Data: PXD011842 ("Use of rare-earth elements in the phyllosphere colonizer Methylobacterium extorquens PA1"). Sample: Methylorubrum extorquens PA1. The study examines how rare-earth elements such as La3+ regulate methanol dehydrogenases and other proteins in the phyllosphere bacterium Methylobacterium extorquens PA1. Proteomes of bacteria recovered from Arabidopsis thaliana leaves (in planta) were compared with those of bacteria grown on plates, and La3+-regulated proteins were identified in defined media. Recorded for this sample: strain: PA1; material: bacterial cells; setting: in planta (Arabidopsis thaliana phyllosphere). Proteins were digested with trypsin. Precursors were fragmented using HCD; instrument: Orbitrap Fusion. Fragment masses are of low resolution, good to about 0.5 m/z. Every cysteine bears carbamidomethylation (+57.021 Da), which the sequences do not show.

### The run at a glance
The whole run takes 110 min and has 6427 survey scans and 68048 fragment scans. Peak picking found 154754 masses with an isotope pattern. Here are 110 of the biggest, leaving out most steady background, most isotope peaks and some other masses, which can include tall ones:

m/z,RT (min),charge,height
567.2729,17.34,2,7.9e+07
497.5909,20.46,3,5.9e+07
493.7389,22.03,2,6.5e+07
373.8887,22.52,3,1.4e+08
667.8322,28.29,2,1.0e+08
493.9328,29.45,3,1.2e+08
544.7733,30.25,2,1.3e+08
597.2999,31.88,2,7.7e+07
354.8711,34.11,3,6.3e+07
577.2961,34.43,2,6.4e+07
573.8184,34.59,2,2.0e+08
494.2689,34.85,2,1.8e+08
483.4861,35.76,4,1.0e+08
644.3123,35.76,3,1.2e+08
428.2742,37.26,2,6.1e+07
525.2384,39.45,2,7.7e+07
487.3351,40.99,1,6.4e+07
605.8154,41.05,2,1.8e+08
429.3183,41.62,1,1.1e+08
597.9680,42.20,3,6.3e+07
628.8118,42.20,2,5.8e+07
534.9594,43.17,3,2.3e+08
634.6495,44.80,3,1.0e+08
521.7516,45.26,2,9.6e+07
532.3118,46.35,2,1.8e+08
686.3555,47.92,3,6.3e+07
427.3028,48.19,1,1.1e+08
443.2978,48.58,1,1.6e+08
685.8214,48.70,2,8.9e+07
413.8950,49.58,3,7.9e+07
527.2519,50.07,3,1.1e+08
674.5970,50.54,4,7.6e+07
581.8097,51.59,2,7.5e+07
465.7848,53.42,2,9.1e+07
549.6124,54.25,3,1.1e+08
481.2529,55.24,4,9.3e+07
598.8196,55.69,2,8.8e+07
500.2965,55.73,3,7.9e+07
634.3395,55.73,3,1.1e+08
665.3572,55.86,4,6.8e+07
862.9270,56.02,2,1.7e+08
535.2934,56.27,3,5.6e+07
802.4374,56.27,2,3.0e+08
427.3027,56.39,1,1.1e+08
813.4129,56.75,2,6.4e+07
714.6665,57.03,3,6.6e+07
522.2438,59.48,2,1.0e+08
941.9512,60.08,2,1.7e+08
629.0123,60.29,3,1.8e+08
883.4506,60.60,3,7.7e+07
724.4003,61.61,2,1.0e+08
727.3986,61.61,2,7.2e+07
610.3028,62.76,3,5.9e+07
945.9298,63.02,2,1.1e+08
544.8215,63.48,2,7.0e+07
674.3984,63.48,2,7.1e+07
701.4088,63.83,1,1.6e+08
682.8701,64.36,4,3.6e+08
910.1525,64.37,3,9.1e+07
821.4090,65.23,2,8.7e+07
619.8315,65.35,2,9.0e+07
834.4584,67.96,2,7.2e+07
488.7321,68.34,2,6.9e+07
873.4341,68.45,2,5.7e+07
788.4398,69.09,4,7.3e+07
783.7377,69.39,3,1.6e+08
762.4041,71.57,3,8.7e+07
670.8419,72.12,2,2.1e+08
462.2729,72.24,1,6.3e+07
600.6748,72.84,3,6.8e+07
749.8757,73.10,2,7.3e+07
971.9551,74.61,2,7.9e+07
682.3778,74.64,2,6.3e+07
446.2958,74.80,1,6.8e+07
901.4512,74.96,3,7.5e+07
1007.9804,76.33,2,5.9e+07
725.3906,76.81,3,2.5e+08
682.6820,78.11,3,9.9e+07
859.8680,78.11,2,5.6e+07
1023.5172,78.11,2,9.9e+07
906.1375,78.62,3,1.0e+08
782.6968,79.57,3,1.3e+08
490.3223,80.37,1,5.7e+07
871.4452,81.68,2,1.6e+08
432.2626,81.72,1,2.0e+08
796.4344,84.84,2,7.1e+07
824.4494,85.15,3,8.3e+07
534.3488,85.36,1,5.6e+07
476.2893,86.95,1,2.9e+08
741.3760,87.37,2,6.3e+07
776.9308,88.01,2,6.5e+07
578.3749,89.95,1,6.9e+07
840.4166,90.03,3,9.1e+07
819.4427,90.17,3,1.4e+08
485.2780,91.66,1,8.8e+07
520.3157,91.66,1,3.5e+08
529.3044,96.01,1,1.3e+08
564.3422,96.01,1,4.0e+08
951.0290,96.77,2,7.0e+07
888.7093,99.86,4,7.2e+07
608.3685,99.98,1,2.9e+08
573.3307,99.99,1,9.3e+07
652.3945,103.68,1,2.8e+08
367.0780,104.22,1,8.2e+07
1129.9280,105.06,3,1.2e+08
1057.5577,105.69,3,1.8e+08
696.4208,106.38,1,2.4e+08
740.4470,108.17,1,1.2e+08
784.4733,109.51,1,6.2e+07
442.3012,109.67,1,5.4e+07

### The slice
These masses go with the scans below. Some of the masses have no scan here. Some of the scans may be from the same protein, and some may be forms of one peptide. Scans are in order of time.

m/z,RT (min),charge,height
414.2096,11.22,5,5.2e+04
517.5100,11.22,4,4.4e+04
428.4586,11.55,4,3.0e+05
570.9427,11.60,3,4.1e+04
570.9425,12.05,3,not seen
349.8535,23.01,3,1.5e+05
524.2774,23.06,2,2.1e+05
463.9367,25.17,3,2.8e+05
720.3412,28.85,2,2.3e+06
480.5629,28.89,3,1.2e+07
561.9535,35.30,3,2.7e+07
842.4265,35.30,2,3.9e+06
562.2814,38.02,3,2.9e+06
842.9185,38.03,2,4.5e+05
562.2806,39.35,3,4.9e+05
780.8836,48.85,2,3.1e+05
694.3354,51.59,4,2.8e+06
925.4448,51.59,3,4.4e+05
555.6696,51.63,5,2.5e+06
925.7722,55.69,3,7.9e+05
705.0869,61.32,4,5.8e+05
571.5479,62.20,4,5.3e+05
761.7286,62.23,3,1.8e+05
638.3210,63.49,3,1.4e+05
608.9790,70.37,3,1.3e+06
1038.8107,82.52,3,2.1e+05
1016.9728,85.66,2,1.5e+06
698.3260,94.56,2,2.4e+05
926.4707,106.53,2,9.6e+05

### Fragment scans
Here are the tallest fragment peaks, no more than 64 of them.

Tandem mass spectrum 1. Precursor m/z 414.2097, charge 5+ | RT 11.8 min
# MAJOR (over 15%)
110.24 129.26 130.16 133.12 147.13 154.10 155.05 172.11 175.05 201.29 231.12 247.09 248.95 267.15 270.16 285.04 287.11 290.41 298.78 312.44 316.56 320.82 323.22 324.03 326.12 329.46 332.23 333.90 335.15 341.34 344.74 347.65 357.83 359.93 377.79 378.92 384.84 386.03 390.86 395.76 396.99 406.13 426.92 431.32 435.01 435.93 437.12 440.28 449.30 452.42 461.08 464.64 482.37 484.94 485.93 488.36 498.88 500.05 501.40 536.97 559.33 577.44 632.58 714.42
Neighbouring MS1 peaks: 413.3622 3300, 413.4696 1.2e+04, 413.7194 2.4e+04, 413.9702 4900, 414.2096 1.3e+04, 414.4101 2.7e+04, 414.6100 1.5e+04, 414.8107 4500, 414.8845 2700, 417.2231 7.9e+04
Possible peptides: {"VEKHHHEVASAQHELGMK": "good, 90%"}
Peaks accounted for: [(335.15, "y3"), (147.13, "y1"), (577.44, "y5"), (714.42, "y6"), (110.24, "H immonium")]

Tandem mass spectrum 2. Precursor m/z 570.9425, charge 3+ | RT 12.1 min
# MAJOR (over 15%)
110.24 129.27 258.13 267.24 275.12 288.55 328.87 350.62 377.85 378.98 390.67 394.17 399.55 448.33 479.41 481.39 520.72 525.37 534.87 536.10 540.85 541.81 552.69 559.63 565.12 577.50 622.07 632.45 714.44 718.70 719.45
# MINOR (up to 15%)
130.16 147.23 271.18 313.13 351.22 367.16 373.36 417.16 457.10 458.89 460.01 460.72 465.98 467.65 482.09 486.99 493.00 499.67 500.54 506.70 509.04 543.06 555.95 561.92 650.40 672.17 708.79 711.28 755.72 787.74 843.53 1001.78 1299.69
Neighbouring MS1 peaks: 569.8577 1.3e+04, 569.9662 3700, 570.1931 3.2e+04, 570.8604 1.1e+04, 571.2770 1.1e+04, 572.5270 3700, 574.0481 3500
Possible peptides: {"HHHEVASAQHELGMK": "firm, 99%"}
Peaks accounted for: [(525.37, "y14+++"), (390.67, "b7-H2O++"), (718.70, "y13++"), (536.10, "y10++"), (275.12, "b2"), (394.17, "b3-H2O"), (714.44, "y6"), (565.12, "precursor-H2O+++"), (577.50, "y5 or y11-NH3++"), (632.45, "b11++"), (448.33, "y4"), (787.74, "y14++"), (499.67, "b9++"), (147.23, "y1"), (711.28, "b6"), (1299.69, "y12"), (650.40, "y12++"), (271.18, "b4++")]

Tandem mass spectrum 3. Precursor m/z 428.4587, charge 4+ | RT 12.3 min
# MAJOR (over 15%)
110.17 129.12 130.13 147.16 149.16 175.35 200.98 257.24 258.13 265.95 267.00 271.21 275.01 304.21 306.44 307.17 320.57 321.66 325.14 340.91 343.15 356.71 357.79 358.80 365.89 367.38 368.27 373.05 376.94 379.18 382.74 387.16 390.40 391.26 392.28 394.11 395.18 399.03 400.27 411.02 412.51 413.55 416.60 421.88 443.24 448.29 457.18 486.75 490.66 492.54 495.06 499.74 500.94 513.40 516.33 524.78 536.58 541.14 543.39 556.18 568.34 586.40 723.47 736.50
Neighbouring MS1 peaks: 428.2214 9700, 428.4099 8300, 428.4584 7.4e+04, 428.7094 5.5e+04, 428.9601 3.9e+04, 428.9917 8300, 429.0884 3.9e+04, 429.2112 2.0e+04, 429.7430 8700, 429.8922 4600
The same neutral mass as scan 2, at another charge and at about the same time. Shared peaks include that scan's b2, b4++, y1, y4 and y10++.
Possible peptides: {"HHHEVASAQHELGMK": "firm, 99%"}
Peaks accounted for: [(110.17, "H immonium"), (275.01, "b2"), (271.21, "b4++"), (421.88, "y7++"), (267.00, "b7+++"), (147.16, "y1"), (541.14, "b4"), (448.29, "y4"), (536.58, "y10++"), (457.18, "y8++")]

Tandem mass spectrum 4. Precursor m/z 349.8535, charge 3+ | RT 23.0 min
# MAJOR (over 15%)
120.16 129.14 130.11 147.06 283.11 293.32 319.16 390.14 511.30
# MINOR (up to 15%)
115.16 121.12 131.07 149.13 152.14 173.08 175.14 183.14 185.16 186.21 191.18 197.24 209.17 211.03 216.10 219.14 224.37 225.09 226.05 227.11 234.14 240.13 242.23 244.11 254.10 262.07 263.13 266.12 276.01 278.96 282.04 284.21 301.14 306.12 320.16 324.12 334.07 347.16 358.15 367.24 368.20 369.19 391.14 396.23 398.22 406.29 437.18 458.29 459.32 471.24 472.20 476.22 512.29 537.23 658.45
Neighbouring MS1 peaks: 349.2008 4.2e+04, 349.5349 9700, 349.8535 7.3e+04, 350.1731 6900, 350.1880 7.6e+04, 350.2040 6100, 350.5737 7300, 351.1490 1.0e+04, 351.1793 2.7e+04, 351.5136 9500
Possible peptides: {"DGKPLFAGDK": "firm, 98%"}
Peaks accounted for: [(120.16, "F immonium"), (129.14, "y1-H2O"), (390.14, "y4"), (319.16, "y3"), (147.06, "y1"), (511.30, "b5"), (283.11, "b3-H2O"), (262.07, "y2"), (391.14, "y4 isotope"), (537.23, "y5"), (398.22, "b4"), (244.11, "y2-H2O"), (173.08, "b2")]

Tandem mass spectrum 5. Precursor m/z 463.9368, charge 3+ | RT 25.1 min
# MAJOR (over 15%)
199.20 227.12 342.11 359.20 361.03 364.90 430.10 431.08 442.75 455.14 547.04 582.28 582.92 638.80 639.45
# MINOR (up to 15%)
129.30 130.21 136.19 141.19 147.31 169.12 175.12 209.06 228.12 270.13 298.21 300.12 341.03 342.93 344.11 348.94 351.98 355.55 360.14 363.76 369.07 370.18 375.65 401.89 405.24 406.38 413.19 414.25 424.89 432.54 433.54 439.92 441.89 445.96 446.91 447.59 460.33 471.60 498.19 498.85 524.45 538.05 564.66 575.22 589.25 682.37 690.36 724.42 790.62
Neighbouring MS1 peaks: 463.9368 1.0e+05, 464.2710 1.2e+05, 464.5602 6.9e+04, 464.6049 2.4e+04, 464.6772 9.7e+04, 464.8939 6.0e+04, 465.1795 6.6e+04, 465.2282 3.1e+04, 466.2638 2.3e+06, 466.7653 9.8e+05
Possible peptides: {"ILAPTSPNRAPPR": "firm, 99%"}
Peaks accounted for: [(582.28, "y11++"), (547.04, "y10++"), (199.20, "a2"), (638.80, "y12++"), (227.12, "b2"), (364.90, "y10+++"), (175.12, "y1"), (498.19, "y9++"), (369.07, "y3"), (298.21, "b3"), (209.06, "b2-H2O")]

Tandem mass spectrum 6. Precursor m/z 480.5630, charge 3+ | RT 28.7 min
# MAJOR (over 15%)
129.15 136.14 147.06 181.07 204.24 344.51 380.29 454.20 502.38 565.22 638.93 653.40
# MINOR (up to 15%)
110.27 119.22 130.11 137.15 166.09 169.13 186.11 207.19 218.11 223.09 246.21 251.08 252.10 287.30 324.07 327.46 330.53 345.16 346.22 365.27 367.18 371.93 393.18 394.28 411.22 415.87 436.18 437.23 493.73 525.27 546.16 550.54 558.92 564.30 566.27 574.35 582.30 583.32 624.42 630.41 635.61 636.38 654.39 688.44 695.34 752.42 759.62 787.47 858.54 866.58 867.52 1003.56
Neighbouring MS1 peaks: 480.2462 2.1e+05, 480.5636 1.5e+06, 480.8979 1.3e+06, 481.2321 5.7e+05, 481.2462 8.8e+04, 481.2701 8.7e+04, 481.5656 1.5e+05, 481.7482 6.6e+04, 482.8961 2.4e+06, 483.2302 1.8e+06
Possible peptides: {"YCIHNVAQSYGK": "firm, 99%"}
Peaks accounted for: [(136.14, "Y immonium"), (502.38, "y9++"), (653.40, "y6"), (454.20, "y4"), (638.93, "y11++"), (565.22, "y5-NH3"), (204.24, "y2"), (129.15, "y1-H2O"), (344.51, "b5++"), (147.06, "y1"), (866.58, "y8"), (582.30, "y5"), (367.18, "y3"), (752.42, "y7"), (564.30, "y5-H2O"), (186.11, "y2-H2O"), (324.07, "b2"), (558.92, "y10++"), (574.35, "b4"), (688.44, "b5"), (394.28, "b6++"), (654.39, "y6 isotope"), (436.18, "y4-H2O"), (787.47, "b6"), (867.52, "y8 isotope"), (1003.56, "y9"), (858.54, "b7"), (566.27, "y5-NH3 isotope"), (583.32, "y5 isotope")]

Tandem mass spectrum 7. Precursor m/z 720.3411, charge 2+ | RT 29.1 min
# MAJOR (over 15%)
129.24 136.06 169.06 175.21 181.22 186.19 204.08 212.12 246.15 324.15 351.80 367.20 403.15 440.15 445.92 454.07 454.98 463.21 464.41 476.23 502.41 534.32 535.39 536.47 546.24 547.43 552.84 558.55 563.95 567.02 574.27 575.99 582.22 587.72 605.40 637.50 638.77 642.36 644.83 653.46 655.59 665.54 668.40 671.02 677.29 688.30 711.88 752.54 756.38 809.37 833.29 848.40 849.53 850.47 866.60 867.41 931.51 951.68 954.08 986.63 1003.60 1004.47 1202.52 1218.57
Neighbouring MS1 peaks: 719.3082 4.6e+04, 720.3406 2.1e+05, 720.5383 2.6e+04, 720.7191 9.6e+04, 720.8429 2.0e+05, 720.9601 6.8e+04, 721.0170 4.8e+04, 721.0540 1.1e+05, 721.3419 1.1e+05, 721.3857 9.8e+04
The same neutral mass as scan 6, in a different charge state and at about the same time. Shared peaks include that scan's y4, y5, y6, y7, y8, y9, y9++ and y11++.
Possible peptides: {"YCIHNVAQSYGK": "firm, 99%"}
Peaks accounted for: [(1003.60, "y9"), (324.15, "b2"), (638.77, "y11++"), (204.08, "y2"), (866.60, "y8"), (129.24, "y1-H2O"), (502.41, "y9++"), (582.22, "y5"), (653.46, "y6"), (186.19, "y2-H2O"), (1004.47, "y9 isotope"), (574.27, "b4"), (752.54, "y7"), (367.20, "y3"), (688.30, "b5"), (867.41, "y8 isotope"), (454.07, "y4"), (546.24, "a4"), (986.63, "b8"), (849.53, "y8-NH3"), (848.40, "y8-H2O"), (1218.57, "b10-H2O")]

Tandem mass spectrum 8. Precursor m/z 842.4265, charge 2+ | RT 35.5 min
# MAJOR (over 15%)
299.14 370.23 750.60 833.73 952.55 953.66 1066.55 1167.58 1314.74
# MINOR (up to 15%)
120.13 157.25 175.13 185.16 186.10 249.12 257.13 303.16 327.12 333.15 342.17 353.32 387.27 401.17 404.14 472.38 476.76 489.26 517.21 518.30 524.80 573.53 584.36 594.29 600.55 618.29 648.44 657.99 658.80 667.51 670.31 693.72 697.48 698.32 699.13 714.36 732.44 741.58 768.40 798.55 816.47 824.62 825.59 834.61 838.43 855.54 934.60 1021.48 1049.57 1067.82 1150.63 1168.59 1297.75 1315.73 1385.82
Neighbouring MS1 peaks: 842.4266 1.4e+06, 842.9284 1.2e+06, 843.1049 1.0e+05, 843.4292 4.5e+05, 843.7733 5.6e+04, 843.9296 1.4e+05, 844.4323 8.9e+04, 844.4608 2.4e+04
Possible peptides: {"ALNAFTNPSTNSYKR": "firm, 99%"}
Peaks accounted for: [(952.55, "y8"), (1167.58, "y10"), (1066.55, "y9"), (750.60, "y13++"), (299.14, "b3"), (833.73, "precursor-H2O++"), (370.23, "b4"), (1314.74, "y11"), (953.66, "y8 isotope"), (476.76, "y8++"), (1168.59, "y10 isotope"), (342.17, "a4"), (1049.57, "y9-NH3"), (855.54, "y7"), (618.29, "b6"), (185.16, "b2"), (157.25, "a2"), (175.13, "y1"), (517.21, "b5"), (1385.82, "y12"), (584.36, "y10++"), (1315.73, "y11 isotope"), (524.80, "y9-H2O++"), (667.51, "y5"), (489.26, "a5"), (934.60, "y8-H2O"), (1150.63, "y10-NH3"), (303.16, "y2"), (353.32, "b4-NH3"), (768.40, "y6"), (732.44, "b7"), (120.13, "F immonium"), (657.99, "y11++"), (714.36, "b7-H2O"), (838.43, "y7-NH3")]

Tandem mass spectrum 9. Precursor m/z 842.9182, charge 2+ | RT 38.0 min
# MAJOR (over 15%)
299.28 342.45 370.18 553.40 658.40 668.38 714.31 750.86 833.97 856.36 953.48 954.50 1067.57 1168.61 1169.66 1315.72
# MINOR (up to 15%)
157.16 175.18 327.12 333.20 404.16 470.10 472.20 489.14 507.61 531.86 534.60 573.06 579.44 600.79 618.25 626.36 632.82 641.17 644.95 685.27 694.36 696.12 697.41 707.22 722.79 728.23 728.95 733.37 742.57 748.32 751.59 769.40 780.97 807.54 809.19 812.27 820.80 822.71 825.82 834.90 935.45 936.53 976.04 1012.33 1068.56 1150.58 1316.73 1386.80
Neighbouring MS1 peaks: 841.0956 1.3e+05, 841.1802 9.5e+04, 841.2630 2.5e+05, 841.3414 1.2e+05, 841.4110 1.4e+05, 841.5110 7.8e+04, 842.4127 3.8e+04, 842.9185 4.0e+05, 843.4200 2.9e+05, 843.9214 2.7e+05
Against scan 8, the neutral mass is about 0.98 Da heavier. Recurring here: scan 8's b3, b4, b6, y1, y11++ and y13++.
Possible peptides: {"ALNAFTNPSTN[Deamidated]SYKR": "firm, 99%"}
Peaks accounted for: [(953.48, "y8"), (553.40, "y4"), (1168.61, "y10"), (833.97, "precursor-H2O++"), (299.28, "b3"), (954.50, "y8 isotope"), (1315.72, "y11"), (370.18, "b4"), (1067.57, "y9"), (750.86, "y13++"), (1169.66, "y10 isotope"), (658.40, "y11++"), (668.38, "y5"), (856.36, "y7"), (1068.56, "y9 isotope"), (157.16, "a2 or y1-H2O"), (175.18, "y1"), (1386.80, "y12"), (807.54, "y14++"), (1316.73, "y11 isotope"), (769.40, "y6"), (1150.58, "y10-H2O"), (935.45, "y8-H2O"), (618.25, "b6")]

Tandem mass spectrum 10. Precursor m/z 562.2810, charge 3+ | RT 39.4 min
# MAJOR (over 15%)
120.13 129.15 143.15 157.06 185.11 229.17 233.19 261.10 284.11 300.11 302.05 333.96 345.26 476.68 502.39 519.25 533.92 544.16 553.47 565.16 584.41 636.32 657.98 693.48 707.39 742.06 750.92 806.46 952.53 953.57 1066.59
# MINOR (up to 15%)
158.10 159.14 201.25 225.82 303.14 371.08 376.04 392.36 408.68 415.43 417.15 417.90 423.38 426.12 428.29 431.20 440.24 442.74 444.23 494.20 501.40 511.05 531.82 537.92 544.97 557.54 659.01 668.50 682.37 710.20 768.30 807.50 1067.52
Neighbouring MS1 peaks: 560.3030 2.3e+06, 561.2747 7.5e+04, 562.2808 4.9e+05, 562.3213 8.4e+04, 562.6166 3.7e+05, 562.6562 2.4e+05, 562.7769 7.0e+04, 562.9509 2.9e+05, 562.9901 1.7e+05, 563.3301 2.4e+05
Same neutral mass as scan 9, in a different charge state. A modification may sit on another residue here, which would move the fragments between the two sites. The peaks in common include that scan's y4, y11++ and y13++.
Possible peptides: {"ALN[Deamidated]AFTNPSTNSYKR": "firm, 99%"}
Peaks accounted for: [(157.06, "a2 or y1-H2O"), (952.53, "y8"), (750.92, "y13++"), (476.68, "y8++"), (120.13, "F immonium"), (185.11, "b2"), (693.48, "y12++"), (657.98, "y11++"), (533.92, "y9++"), (553.47, "y4"), (953.57, "y8 isotope"), (584.41, "y10++"), (300.11, "b3"), (1066.59, "y9"), (428.29, "y7++"), (768.30, "y6"), (1067.52, "y9 isotope"), (371.08, "b4")]

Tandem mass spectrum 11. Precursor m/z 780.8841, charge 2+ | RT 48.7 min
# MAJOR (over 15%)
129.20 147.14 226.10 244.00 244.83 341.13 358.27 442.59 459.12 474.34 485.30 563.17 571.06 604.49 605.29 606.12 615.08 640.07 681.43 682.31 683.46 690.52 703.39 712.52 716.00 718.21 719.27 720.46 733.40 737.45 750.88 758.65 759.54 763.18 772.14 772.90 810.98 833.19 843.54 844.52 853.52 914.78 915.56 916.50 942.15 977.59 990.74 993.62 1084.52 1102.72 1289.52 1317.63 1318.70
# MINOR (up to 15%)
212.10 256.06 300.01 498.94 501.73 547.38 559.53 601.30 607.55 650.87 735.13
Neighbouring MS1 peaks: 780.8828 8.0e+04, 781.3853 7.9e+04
Possible peptides: {"[Carbamyl]-SASCRIPWTTNPK": "fair, 75%", "another sequence or form": "speculative, 25%"}
Peaks accounted for: [(718.21, "b6"), (244.00, "y2"), (772.14, "precursor-H2O++"), (1317.63, "b11"), (129.20, "y1-H2O"), (605.29, "b5"), (1318.70, "b11 isotope"), (226.10, "y2-H2O"), (843.54, "y7"), (716.00, "y12++"), (719.27, "b6 isotope"), (358.27, "y3"), (1102.72, "b9"), (341.13, "y3-NH3"), (147.14, "y1"), (459.12, "y4"), (1084.52, "b9-H2O")]

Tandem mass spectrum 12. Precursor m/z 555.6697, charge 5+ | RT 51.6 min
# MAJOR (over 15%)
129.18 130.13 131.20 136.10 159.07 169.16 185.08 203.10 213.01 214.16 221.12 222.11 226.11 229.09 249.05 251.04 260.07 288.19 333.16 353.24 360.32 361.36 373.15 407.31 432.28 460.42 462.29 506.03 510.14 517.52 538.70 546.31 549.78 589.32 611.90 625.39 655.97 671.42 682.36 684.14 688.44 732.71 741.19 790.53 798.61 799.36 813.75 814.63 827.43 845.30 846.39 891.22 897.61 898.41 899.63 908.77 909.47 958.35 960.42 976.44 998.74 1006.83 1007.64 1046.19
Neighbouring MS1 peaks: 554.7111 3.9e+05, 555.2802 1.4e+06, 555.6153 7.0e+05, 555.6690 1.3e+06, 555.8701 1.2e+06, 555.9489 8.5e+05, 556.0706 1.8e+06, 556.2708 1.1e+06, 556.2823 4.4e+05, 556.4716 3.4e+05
Possible peptides: {"SATFMPKPVYGDNGSGMHVHQSIWK": "firm, 99%"}
Peaks accounted for: [(131.20, "a2"), (1006.83, "y18++"), (136.10, "Y immonium"), (333.16, "y2"), (958.35, "y17++"), (684.14, "y12++"), (741.19, "y13++"), (798.61, "y14++ or y6"), (908.77, "y16++"), (407.31, "b4"), (510.14, "a5"), (897.61, "y7"), (260.07, "b3")]

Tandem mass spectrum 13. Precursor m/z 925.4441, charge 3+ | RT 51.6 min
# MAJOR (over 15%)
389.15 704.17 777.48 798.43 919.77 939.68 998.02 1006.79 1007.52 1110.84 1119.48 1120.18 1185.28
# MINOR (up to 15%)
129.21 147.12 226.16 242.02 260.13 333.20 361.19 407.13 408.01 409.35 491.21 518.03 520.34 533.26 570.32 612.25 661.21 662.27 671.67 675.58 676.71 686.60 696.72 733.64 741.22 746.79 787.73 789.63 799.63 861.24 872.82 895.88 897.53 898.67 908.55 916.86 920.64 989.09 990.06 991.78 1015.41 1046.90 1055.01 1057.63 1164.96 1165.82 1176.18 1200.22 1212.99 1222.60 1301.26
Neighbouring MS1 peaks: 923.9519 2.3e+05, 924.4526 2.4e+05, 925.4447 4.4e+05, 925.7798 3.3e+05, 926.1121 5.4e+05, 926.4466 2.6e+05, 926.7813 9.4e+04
Same neutral mass as scan 12, in a different charge state and at about the same time. Recurring here: that scan's b3, b4, y2, y7, y13++, y16++ and y18++.
Possible peptides: {"SATFMPKPVYGDNGSGMHVHQSIWK": "firm, 99%"}
Peaks accounted for: [(1119.48, "y20++"), (1006.79, "y18++"), (919.77, "precursor-H2O+++"), (939.68, "b18++"), (389.15, "b4-H2O"), (798.43, "y6 or y14++"), (897.53, "y7"), (1164.96, "b22++"), (741.22, "y13++"), (407.13, "b4"), (518.03, "y8++"), (733.64, "b14++"), (260.13, "b3"), (989.09, "b19++"), (333.20, "y2"), (898.67, "y7 isotope"), (520.34, "b5-H2O"), (147.12, "y1"), (872.82, "y23+++"), (1222.60, "y10"), (242.02, "b3-H2O"), (1057.63, "b20++"), (533.26, "y4"), (661.21, "y5"), (908.55, "y16++")]

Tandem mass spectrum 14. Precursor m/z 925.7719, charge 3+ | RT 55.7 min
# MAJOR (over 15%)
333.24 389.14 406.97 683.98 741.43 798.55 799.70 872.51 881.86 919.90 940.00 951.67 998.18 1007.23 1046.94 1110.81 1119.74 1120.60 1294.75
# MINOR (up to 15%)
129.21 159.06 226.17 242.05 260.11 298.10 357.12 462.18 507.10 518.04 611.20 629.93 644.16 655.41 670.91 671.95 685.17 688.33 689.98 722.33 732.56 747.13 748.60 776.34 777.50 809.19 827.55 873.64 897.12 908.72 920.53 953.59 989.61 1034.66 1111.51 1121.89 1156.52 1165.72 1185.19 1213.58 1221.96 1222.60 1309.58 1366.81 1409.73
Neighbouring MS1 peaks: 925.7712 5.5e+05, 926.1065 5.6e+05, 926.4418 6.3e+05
Against scan 12, the neutral mass is about 0.98 Da heavier. Recurring here: scan 12's b3, y2, y12++, y13++ and y18++.
Possible peptides: {"SATFMPKPVYGDN[Deamidated]GSGMHVHQSIWK": "firm, 99%"}
Peaks accounted for: [(1119.74, "y20++"), (1007.23, "y18++"), (683.98, "y12++"), (919.90, "precursor-H2O+++"), (741.43, "y13++"), (798.55, "y6"), (1294.75, "b12"), (333.24, "y2"), (799.70, "y6 isotope"), (389.14, "b4-H2O"), (940.00, "b18++"), (260.11, "b3"), (1222.60, "y10"), (1221.96, "b23++"), (1185.19, "y21++"), (671.95, "y18+++"), (989.61, "b19++"), (1034.66, "y8"), (1309.58, "y11"), (1165.72, "y9 or b22++"), (518.04, "y8++"), (777.50, "b15++ or b22+++"), (1366.81, "y12"), (1156.52, "b22-H2O++"), (827.55, "y15++"), (1121.89, "b21++"), (1409.73, "b13"), (655.41, "y11++"), (748.60, "b21+++"), (242.05, "b3-H2O"), (747.13, "y20+++"), (129.21, "y1-H2O")]

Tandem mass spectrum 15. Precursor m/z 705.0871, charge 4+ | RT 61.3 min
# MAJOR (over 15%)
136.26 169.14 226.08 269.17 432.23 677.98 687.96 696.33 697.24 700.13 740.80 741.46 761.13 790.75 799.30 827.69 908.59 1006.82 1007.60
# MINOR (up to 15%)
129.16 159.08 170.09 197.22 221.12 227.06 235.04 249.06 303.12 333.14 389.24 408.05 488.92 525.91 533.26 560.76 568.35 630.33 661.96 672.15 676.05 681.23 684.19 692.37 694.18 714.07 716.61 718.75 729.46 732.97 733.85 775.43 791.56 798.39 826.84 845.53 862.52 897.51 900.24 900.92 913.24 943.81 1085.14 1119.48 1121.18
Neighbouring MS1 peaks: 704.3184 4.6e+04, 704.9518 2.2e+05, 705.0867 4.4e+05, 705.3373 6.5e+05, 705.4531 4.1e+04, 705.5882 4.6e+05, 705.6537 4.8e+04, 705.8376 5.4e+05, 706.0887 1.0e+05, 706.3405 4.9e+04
Possible peptides: {"[Carbamyl]-SATFMPKPVYGDNGSGMHVHQSIWK": "speculative, 20%", "SATFMPK[Carbamyl]PVYGDNGSGMHVHQSIWK": "speculative, 5%", "another sequence or form": "fair, 75%"}
Fragments explained for the first candidate: [(1006.82, "y18++"), (908.59, "y16++"), (136.26, "Y immonium"), (432.23, "b4-H2O"), (826.84, "y15++ or b16++"), (159.08, "W immonium"), (333.14, "y2"), (897.51, "y7"), (684.19, "y12++"), (303.12, "b3"), (1119.48, "y20++"), (129.16, "y1-H2O"), (533.26, "y4")]

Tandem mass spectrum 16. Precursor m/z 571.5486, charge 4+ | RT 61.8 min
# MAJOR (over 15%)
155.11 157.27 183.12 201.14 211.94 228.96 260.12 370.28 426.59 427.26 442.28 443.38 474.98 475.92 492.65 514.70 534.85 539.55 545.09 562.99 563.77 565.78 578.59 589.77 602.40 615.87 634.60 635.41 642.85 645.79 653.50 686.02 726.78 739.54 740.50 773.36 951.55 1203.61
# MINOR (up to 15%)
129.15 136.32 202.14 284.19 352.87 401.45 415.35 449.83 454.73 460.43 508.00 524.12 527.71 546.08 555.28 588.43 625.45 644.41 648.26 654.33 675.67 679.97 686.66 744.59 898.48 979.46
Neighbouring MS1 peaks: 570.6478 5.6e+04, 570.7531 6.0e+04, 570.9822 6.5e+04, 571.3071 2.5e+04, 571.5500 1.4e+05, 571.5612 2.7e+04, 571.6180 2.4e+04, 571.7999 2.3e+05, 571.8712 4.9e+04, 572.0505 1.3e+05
Possible peptides: {"IDPGPAMDKDLYDLPPRELK": "firm, 99%"}
Peaks accounted for: [(686.02, "y18+++"), (565.78, "y9++"), (228.96, "b2"), (653.50, "y17+++"), (201.14, "a2"), (739.54, "y6"), (370.28, "y6++"), (634.60, "y16+++"), (578.59, "y14+++"), (740.50, "y6 isotope"), (260.12, "y2"), (773.36, "b14++"), (534.85, "y13+++"), (679.97, "y11++"), (129.15, "y1-H2O"), (979.46, "y17++"), (415.35, "y10+++")]

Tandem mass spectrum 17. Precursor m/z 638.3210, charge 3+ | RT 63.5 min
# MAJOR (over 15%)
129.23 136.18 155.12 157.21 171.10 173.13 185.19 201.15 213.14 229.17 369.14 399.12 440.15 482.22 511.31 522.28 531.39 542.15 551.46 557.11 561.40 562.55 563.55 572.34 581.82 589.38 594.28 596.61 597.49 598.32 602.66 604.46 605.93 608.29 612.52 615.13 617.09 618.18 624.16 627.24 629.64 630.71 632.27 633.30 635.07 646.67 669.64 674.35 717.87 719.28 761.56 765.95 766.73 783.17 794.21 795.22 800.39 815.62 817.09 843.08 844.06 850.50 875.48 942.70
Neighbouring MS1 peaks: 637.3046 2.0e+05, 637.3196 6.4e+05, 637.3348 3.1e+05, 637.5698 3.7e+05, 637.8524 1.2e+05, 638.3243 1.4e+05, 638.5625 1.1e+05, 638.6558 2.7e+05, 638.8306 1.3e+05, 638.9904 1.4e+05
Against scan 16, this peptide measures about 370.22 Da lighter. The peaks in common include scan 16's b2. Shifted by that mass, divided by the ion's charge: that scan's y6 to 369.14 (y3 here), y16+++ to 511.31 (y13+++ here), y17++ to 794.21 (y14++ here), y18+++ to 562.55 (y15+++ here).
Possible peptides: {"IDPGPAMDKDLYDLPPR": "firm, 98%"}
Peaks accounted for: [(843.08, "y15++"), (562.55, "y15+++"), (369.14, "y3"), (794.21, "y14++"), (136.18, "Y immonium"), (632.27, "precursor-H2O+++"), (765.95, "y13++"), (201.15, "a2"), (482.22, "y4"), (511.31, "y13+++"), (229.17, "b2"), (551.46, "b6"), (399.12, "b8++")]

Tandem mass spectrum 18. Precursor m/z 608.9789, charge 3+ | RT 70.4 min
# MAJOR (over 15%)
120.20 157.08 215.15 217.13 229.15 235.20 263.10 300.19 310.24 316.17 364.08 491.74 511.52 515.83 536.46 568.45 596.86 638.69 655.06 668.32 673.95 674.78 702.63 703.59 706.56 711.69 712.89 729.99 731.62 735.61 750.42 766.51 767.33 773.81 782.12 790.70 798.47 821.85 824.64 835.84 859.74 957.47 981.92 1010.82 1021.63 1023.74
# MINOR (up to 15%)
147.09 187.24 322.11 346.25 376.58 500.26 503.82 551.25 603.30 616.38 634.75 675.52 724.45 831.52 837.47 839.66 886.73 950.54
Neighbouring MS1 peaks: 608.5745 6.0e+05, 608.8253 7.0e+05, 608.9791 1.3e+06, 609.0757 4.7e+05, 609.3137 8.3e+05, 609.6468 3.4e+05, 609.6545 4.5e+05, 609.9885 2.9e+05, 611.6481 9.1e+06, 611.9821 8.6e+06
Possible peptides: {"FDTLTLLADHM[Oxidation]QIYK": "firm, 99%"}
Peaks accounted for: [(120.20, "F immonium"), (364.08, "b3"), (263.10, "b2"), (782.12, "y13++"), (731.62, "y12++"), (310.24, "y2"), (235.20, "a2"), (511.52, "y8++"), (1021.63, "y8"), (603.30, "precursor-H2O+++"), (147.09, "y1"), (839.66, "y14++"), (551.25, "y4"), (950.54, "y7")]

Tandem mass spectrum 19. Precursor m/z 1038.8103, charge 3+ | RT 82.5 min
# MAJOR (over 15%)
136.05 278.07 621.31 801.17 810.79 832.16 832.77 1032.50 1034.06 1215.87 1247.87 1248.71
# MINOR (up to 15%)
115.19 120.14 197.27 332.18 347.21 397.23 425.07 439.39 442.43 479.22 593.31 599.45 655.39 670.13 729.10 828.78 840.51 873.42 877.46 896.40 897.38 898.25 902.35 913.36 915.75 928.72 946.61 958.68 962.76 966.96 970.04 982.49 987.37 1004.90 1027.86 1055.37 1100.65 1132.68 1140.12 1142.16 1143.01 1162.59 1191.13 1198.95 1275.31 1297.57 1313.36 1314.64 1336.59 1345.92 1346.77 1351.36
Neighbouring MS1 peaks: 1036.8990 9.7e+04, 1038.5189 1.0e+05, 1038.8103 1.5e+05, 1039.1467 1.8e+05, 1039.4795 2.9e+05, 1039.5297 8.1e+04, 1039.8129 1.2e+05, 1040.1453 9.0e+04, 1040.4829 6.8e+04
Possible peptides: {"GGYFPVPPQDSAQDMRGEMLAAM[Oxidation]QSMGVK": "tentative, 60%", "GGYFPVPPQDSAQDMRGEMLAAMQSM[Oxidation]GVK": "speculative, 25%", "another sequence or form": "speculative, 15%"}
Fragments explained for the first candidate: [(832.16, "y23+++"), (1247.87, "y23++"), (278.07, "b3"), (1032.50, "b19++"), (621.31, "b6"), (136.05, "Y immonium"), (1345.92, "y25++"), (946.61, "y26+++"), (1297.57, "b24++ or y24++"), (593.31, "a6"), (966.96, "b18++"), (120.14, "F immonium"), (397.23, "a4"), (902.35, "b17++"), (828.78, "y15++"), (115.19, "b2"), (1336.59, "y25-H2O++"), (1198.95, "y22++"), (425.07, "b4")]

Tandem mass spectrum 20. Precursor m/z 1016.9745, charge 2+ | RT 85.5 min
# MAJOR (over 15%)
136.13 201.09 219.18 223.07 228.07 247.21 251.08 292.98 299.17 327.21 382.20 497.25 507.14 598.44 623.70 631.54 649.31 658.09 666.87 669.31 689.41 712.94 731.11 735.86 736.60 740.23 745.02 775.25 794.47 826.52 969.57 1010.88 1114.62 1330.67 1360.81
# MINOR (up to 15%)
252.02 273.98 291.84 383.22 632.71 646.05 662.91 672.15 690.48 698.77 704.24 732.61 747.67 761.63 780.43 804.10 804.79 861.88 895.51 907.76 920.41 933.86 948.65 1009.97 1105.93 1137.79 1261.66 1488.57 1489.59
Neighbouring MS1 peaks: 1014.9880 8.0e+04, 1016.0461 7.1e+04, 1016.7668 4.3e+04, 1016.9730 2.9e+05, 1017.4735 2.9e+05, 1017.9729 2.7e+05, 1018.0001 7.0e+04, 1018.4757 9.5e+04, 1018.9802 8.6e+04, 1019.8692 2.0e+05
Possible peptides: {"YEM[Oxidation]TPHPIEFVQYYSL": "firm, 98%"}
Peaks accounted for: [(745.02, "b12++"), (826.52, "b13++"), (1360.81, "b11"), (631.54, "b10++"), (201.09, "y2-H2O"), (689.41, "y11-H2O++"), (219.18, "y2"), (382.20, "y3"), (775.25, "b6"), (292.98, "b2"), (1114.62, "b9"), (1261.66, "b10"), (1488.57, "b12"), (1489.59, "b12 isotope")]

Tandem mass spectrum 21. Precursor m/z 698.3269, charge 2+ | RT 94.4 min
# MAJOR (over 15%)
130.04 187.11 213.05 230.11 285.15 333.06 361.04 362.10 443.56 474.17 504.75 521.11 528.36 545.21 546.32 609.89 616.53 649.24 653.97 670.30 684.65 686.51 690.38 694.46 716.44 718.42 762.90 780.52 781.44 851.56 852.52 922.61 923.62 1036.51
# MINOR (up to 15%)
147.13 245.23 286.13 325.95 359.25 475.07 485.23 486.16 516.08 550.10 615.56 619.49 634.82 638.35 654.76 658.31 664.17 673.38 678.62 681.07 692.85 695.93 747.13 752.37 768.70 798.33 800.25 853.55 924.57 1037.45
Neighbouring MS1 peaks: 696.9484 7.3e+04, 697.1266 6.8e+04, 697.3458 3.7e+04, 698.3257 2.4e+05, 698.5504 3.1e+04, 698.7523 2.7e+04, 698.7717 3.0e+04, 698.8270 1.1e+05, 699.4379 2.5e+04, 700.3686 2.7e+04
Possible peptides: {"[Carbamyl]-GEMLAAMQSMGVK": "good, 90%"}
Peaks accounted for: [(230.11, "b2"), (474.17, "b4"), (361.04, "b3"), (922.61, "y9"), (851.56, "y8"), (545.21, "b5"), (521.11, "y5"), (852.52, "y8 isotope"), (285.15, "y3-H2O"), (780.52, "y7"), (362.10, "b3 isotope"), (546.32, "b5 isotope"), (333.06, "a3"), (649.24, "y6"), (130.04, "y1-NH3"), (747.13, "b7"), (475.07, "b4 isotope"), (147.13, "y1")]

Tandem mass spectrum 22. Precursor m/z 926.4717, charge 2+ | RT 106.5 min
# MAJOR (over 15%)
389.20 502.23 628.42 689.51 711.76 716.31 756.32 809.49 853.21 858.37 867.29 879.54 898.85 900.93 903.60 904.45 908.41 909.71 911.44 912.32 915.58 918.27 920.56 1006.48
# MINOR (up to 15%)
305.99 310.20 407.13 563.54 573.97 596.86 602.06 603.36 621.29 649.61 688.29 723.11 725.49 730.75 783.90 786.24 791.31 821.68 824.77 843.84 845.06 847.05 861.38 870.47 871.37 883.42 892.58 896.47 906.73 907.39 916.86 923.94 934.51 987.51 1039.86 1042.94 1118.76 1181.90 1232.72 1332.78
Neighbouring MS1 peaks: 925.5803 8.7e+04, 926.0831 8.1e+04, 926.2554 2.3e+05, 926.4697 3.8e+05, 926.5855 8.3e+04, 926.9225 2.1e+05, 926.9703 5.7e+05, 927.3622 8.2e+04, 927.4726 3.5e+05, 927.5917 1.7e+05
Possible peptides: {"[Carbamyl]-FDTLTLLADHMQIYK": "good, 85%", "another sequence or form": "speculative, 15%"}
Peaks accounted for: [(389.20, "b3-H2O"), (716.31, "b6-H2O"), (502.23, "b4-H2O"), (987.51, "y8-H2O"), (603.36, "b5-H2O"), (407.13, "b3"), (1332.78, "y11"), (310.20, "y2"), (934.51, "y7"), (1118.76, "y9"), (305.99, "b2"), (621.29, "b5")]

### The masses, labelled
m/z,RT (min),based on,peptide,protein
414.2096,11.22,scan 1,VEKHHHEVASAQHELGMK,glnA
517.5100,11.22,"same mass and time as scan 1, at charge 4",VEKHHHEVASAQHELGMK,glnA
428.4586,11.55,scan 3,HHHEVASAQHELGMK,glnA
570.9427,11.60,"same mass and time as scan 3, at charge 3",HHHEVASAQHELGMK,glnA
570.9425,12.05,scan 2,HHHEVASAQHELGMK,glnA
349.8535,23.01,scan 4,DGKPLFAGDK,glnA
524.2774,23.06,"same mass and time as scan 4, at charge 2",DGKPLFAGDK,glnA
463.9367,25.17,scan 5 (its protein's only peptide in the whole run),ILAPTSPNRAPPR,Uncharacterized protein (A0A1P8QK64) (rests on one peptide)
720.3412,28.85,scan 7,YCIHNVAQSYGK,glnA
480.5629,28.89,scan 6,YCIHNVAQSYGK,glnA
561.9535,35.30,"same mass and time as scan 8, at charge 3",ALNAFTNPSTNSYKR,glnA
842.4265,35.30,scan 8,ALNAFTNPSTNSYKR,glnA
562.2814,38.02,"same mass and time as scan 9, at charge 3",ALNAFTNPSTN[Deamidated]SYKR,glnA
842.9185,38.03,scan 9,ALNAFTNPSTN[Deamidated]SYKR,glnA
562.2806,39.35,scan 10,ALN[Deamidated]AFTNPSTNSYKR,glnA
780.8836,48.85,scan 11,[Carbamyl]-SASCRIPWTTNPK (uncertain),"glnA, if the peptide is right"
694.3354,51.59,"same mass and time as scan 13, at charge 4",SATFMPKPVYGDNGSGMHVHQSIWK,glnA
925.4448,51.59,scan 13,SATFMPKPVYGDNGSGMHVHQSIWK,glnA
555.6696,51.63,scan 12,SATFMPKPVYGDNGSGMHVHQSIWK,glnA
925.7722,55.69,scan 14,SATFMPKPVYGDN[Deamidated]GSGMHVHQSIWK,glnA
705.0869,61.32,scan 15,[Carbamyl]-SATFMPKPVYGDNGSGMHVHQSIWK (only a guess),"glnA, if the peptide is right"
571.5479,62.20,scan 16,IDPGPAMDKDLYDLPPRELK,glnA
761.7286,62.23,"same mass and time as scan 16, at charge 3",IDPGPAMDKDLYDLPPRELK,glnA
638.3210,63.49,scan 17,IDPGPAMDKDLYDLPPR,glnA
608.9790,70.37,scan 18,FDTLTLLADHM[Oxidation]QIYK,glnA
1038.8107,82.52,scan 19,GGYFPVPPQDSAQDMRGEMLAAM[Oxidation]QSMGVK (site uncertain),glnA
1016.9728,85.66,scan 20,YEM[Oxidation]TPHPIEFVQYYSL,glnA
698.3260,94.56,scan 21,[Carbamyl]-GEMLAAMQSMGVK,glnA
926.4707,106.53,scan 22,[Carbamyl]-FDTLTLLADHMQIYK,glnA

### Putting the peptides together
- Scans 1, 2, 3, 4, 6, 7, 8, 9, 10, 12, 13, 14, 16, 17, 18, 19, 20, 21 and 22: 12 peptides of Glutamine synthetase (glnA, A0A1S1P5A7, Methylorubrum extorquens). These scans cover residues 179-287, 308-322, 387-406 and 454-469 of its 469 residues. Scans 11 and 15 may belong here too.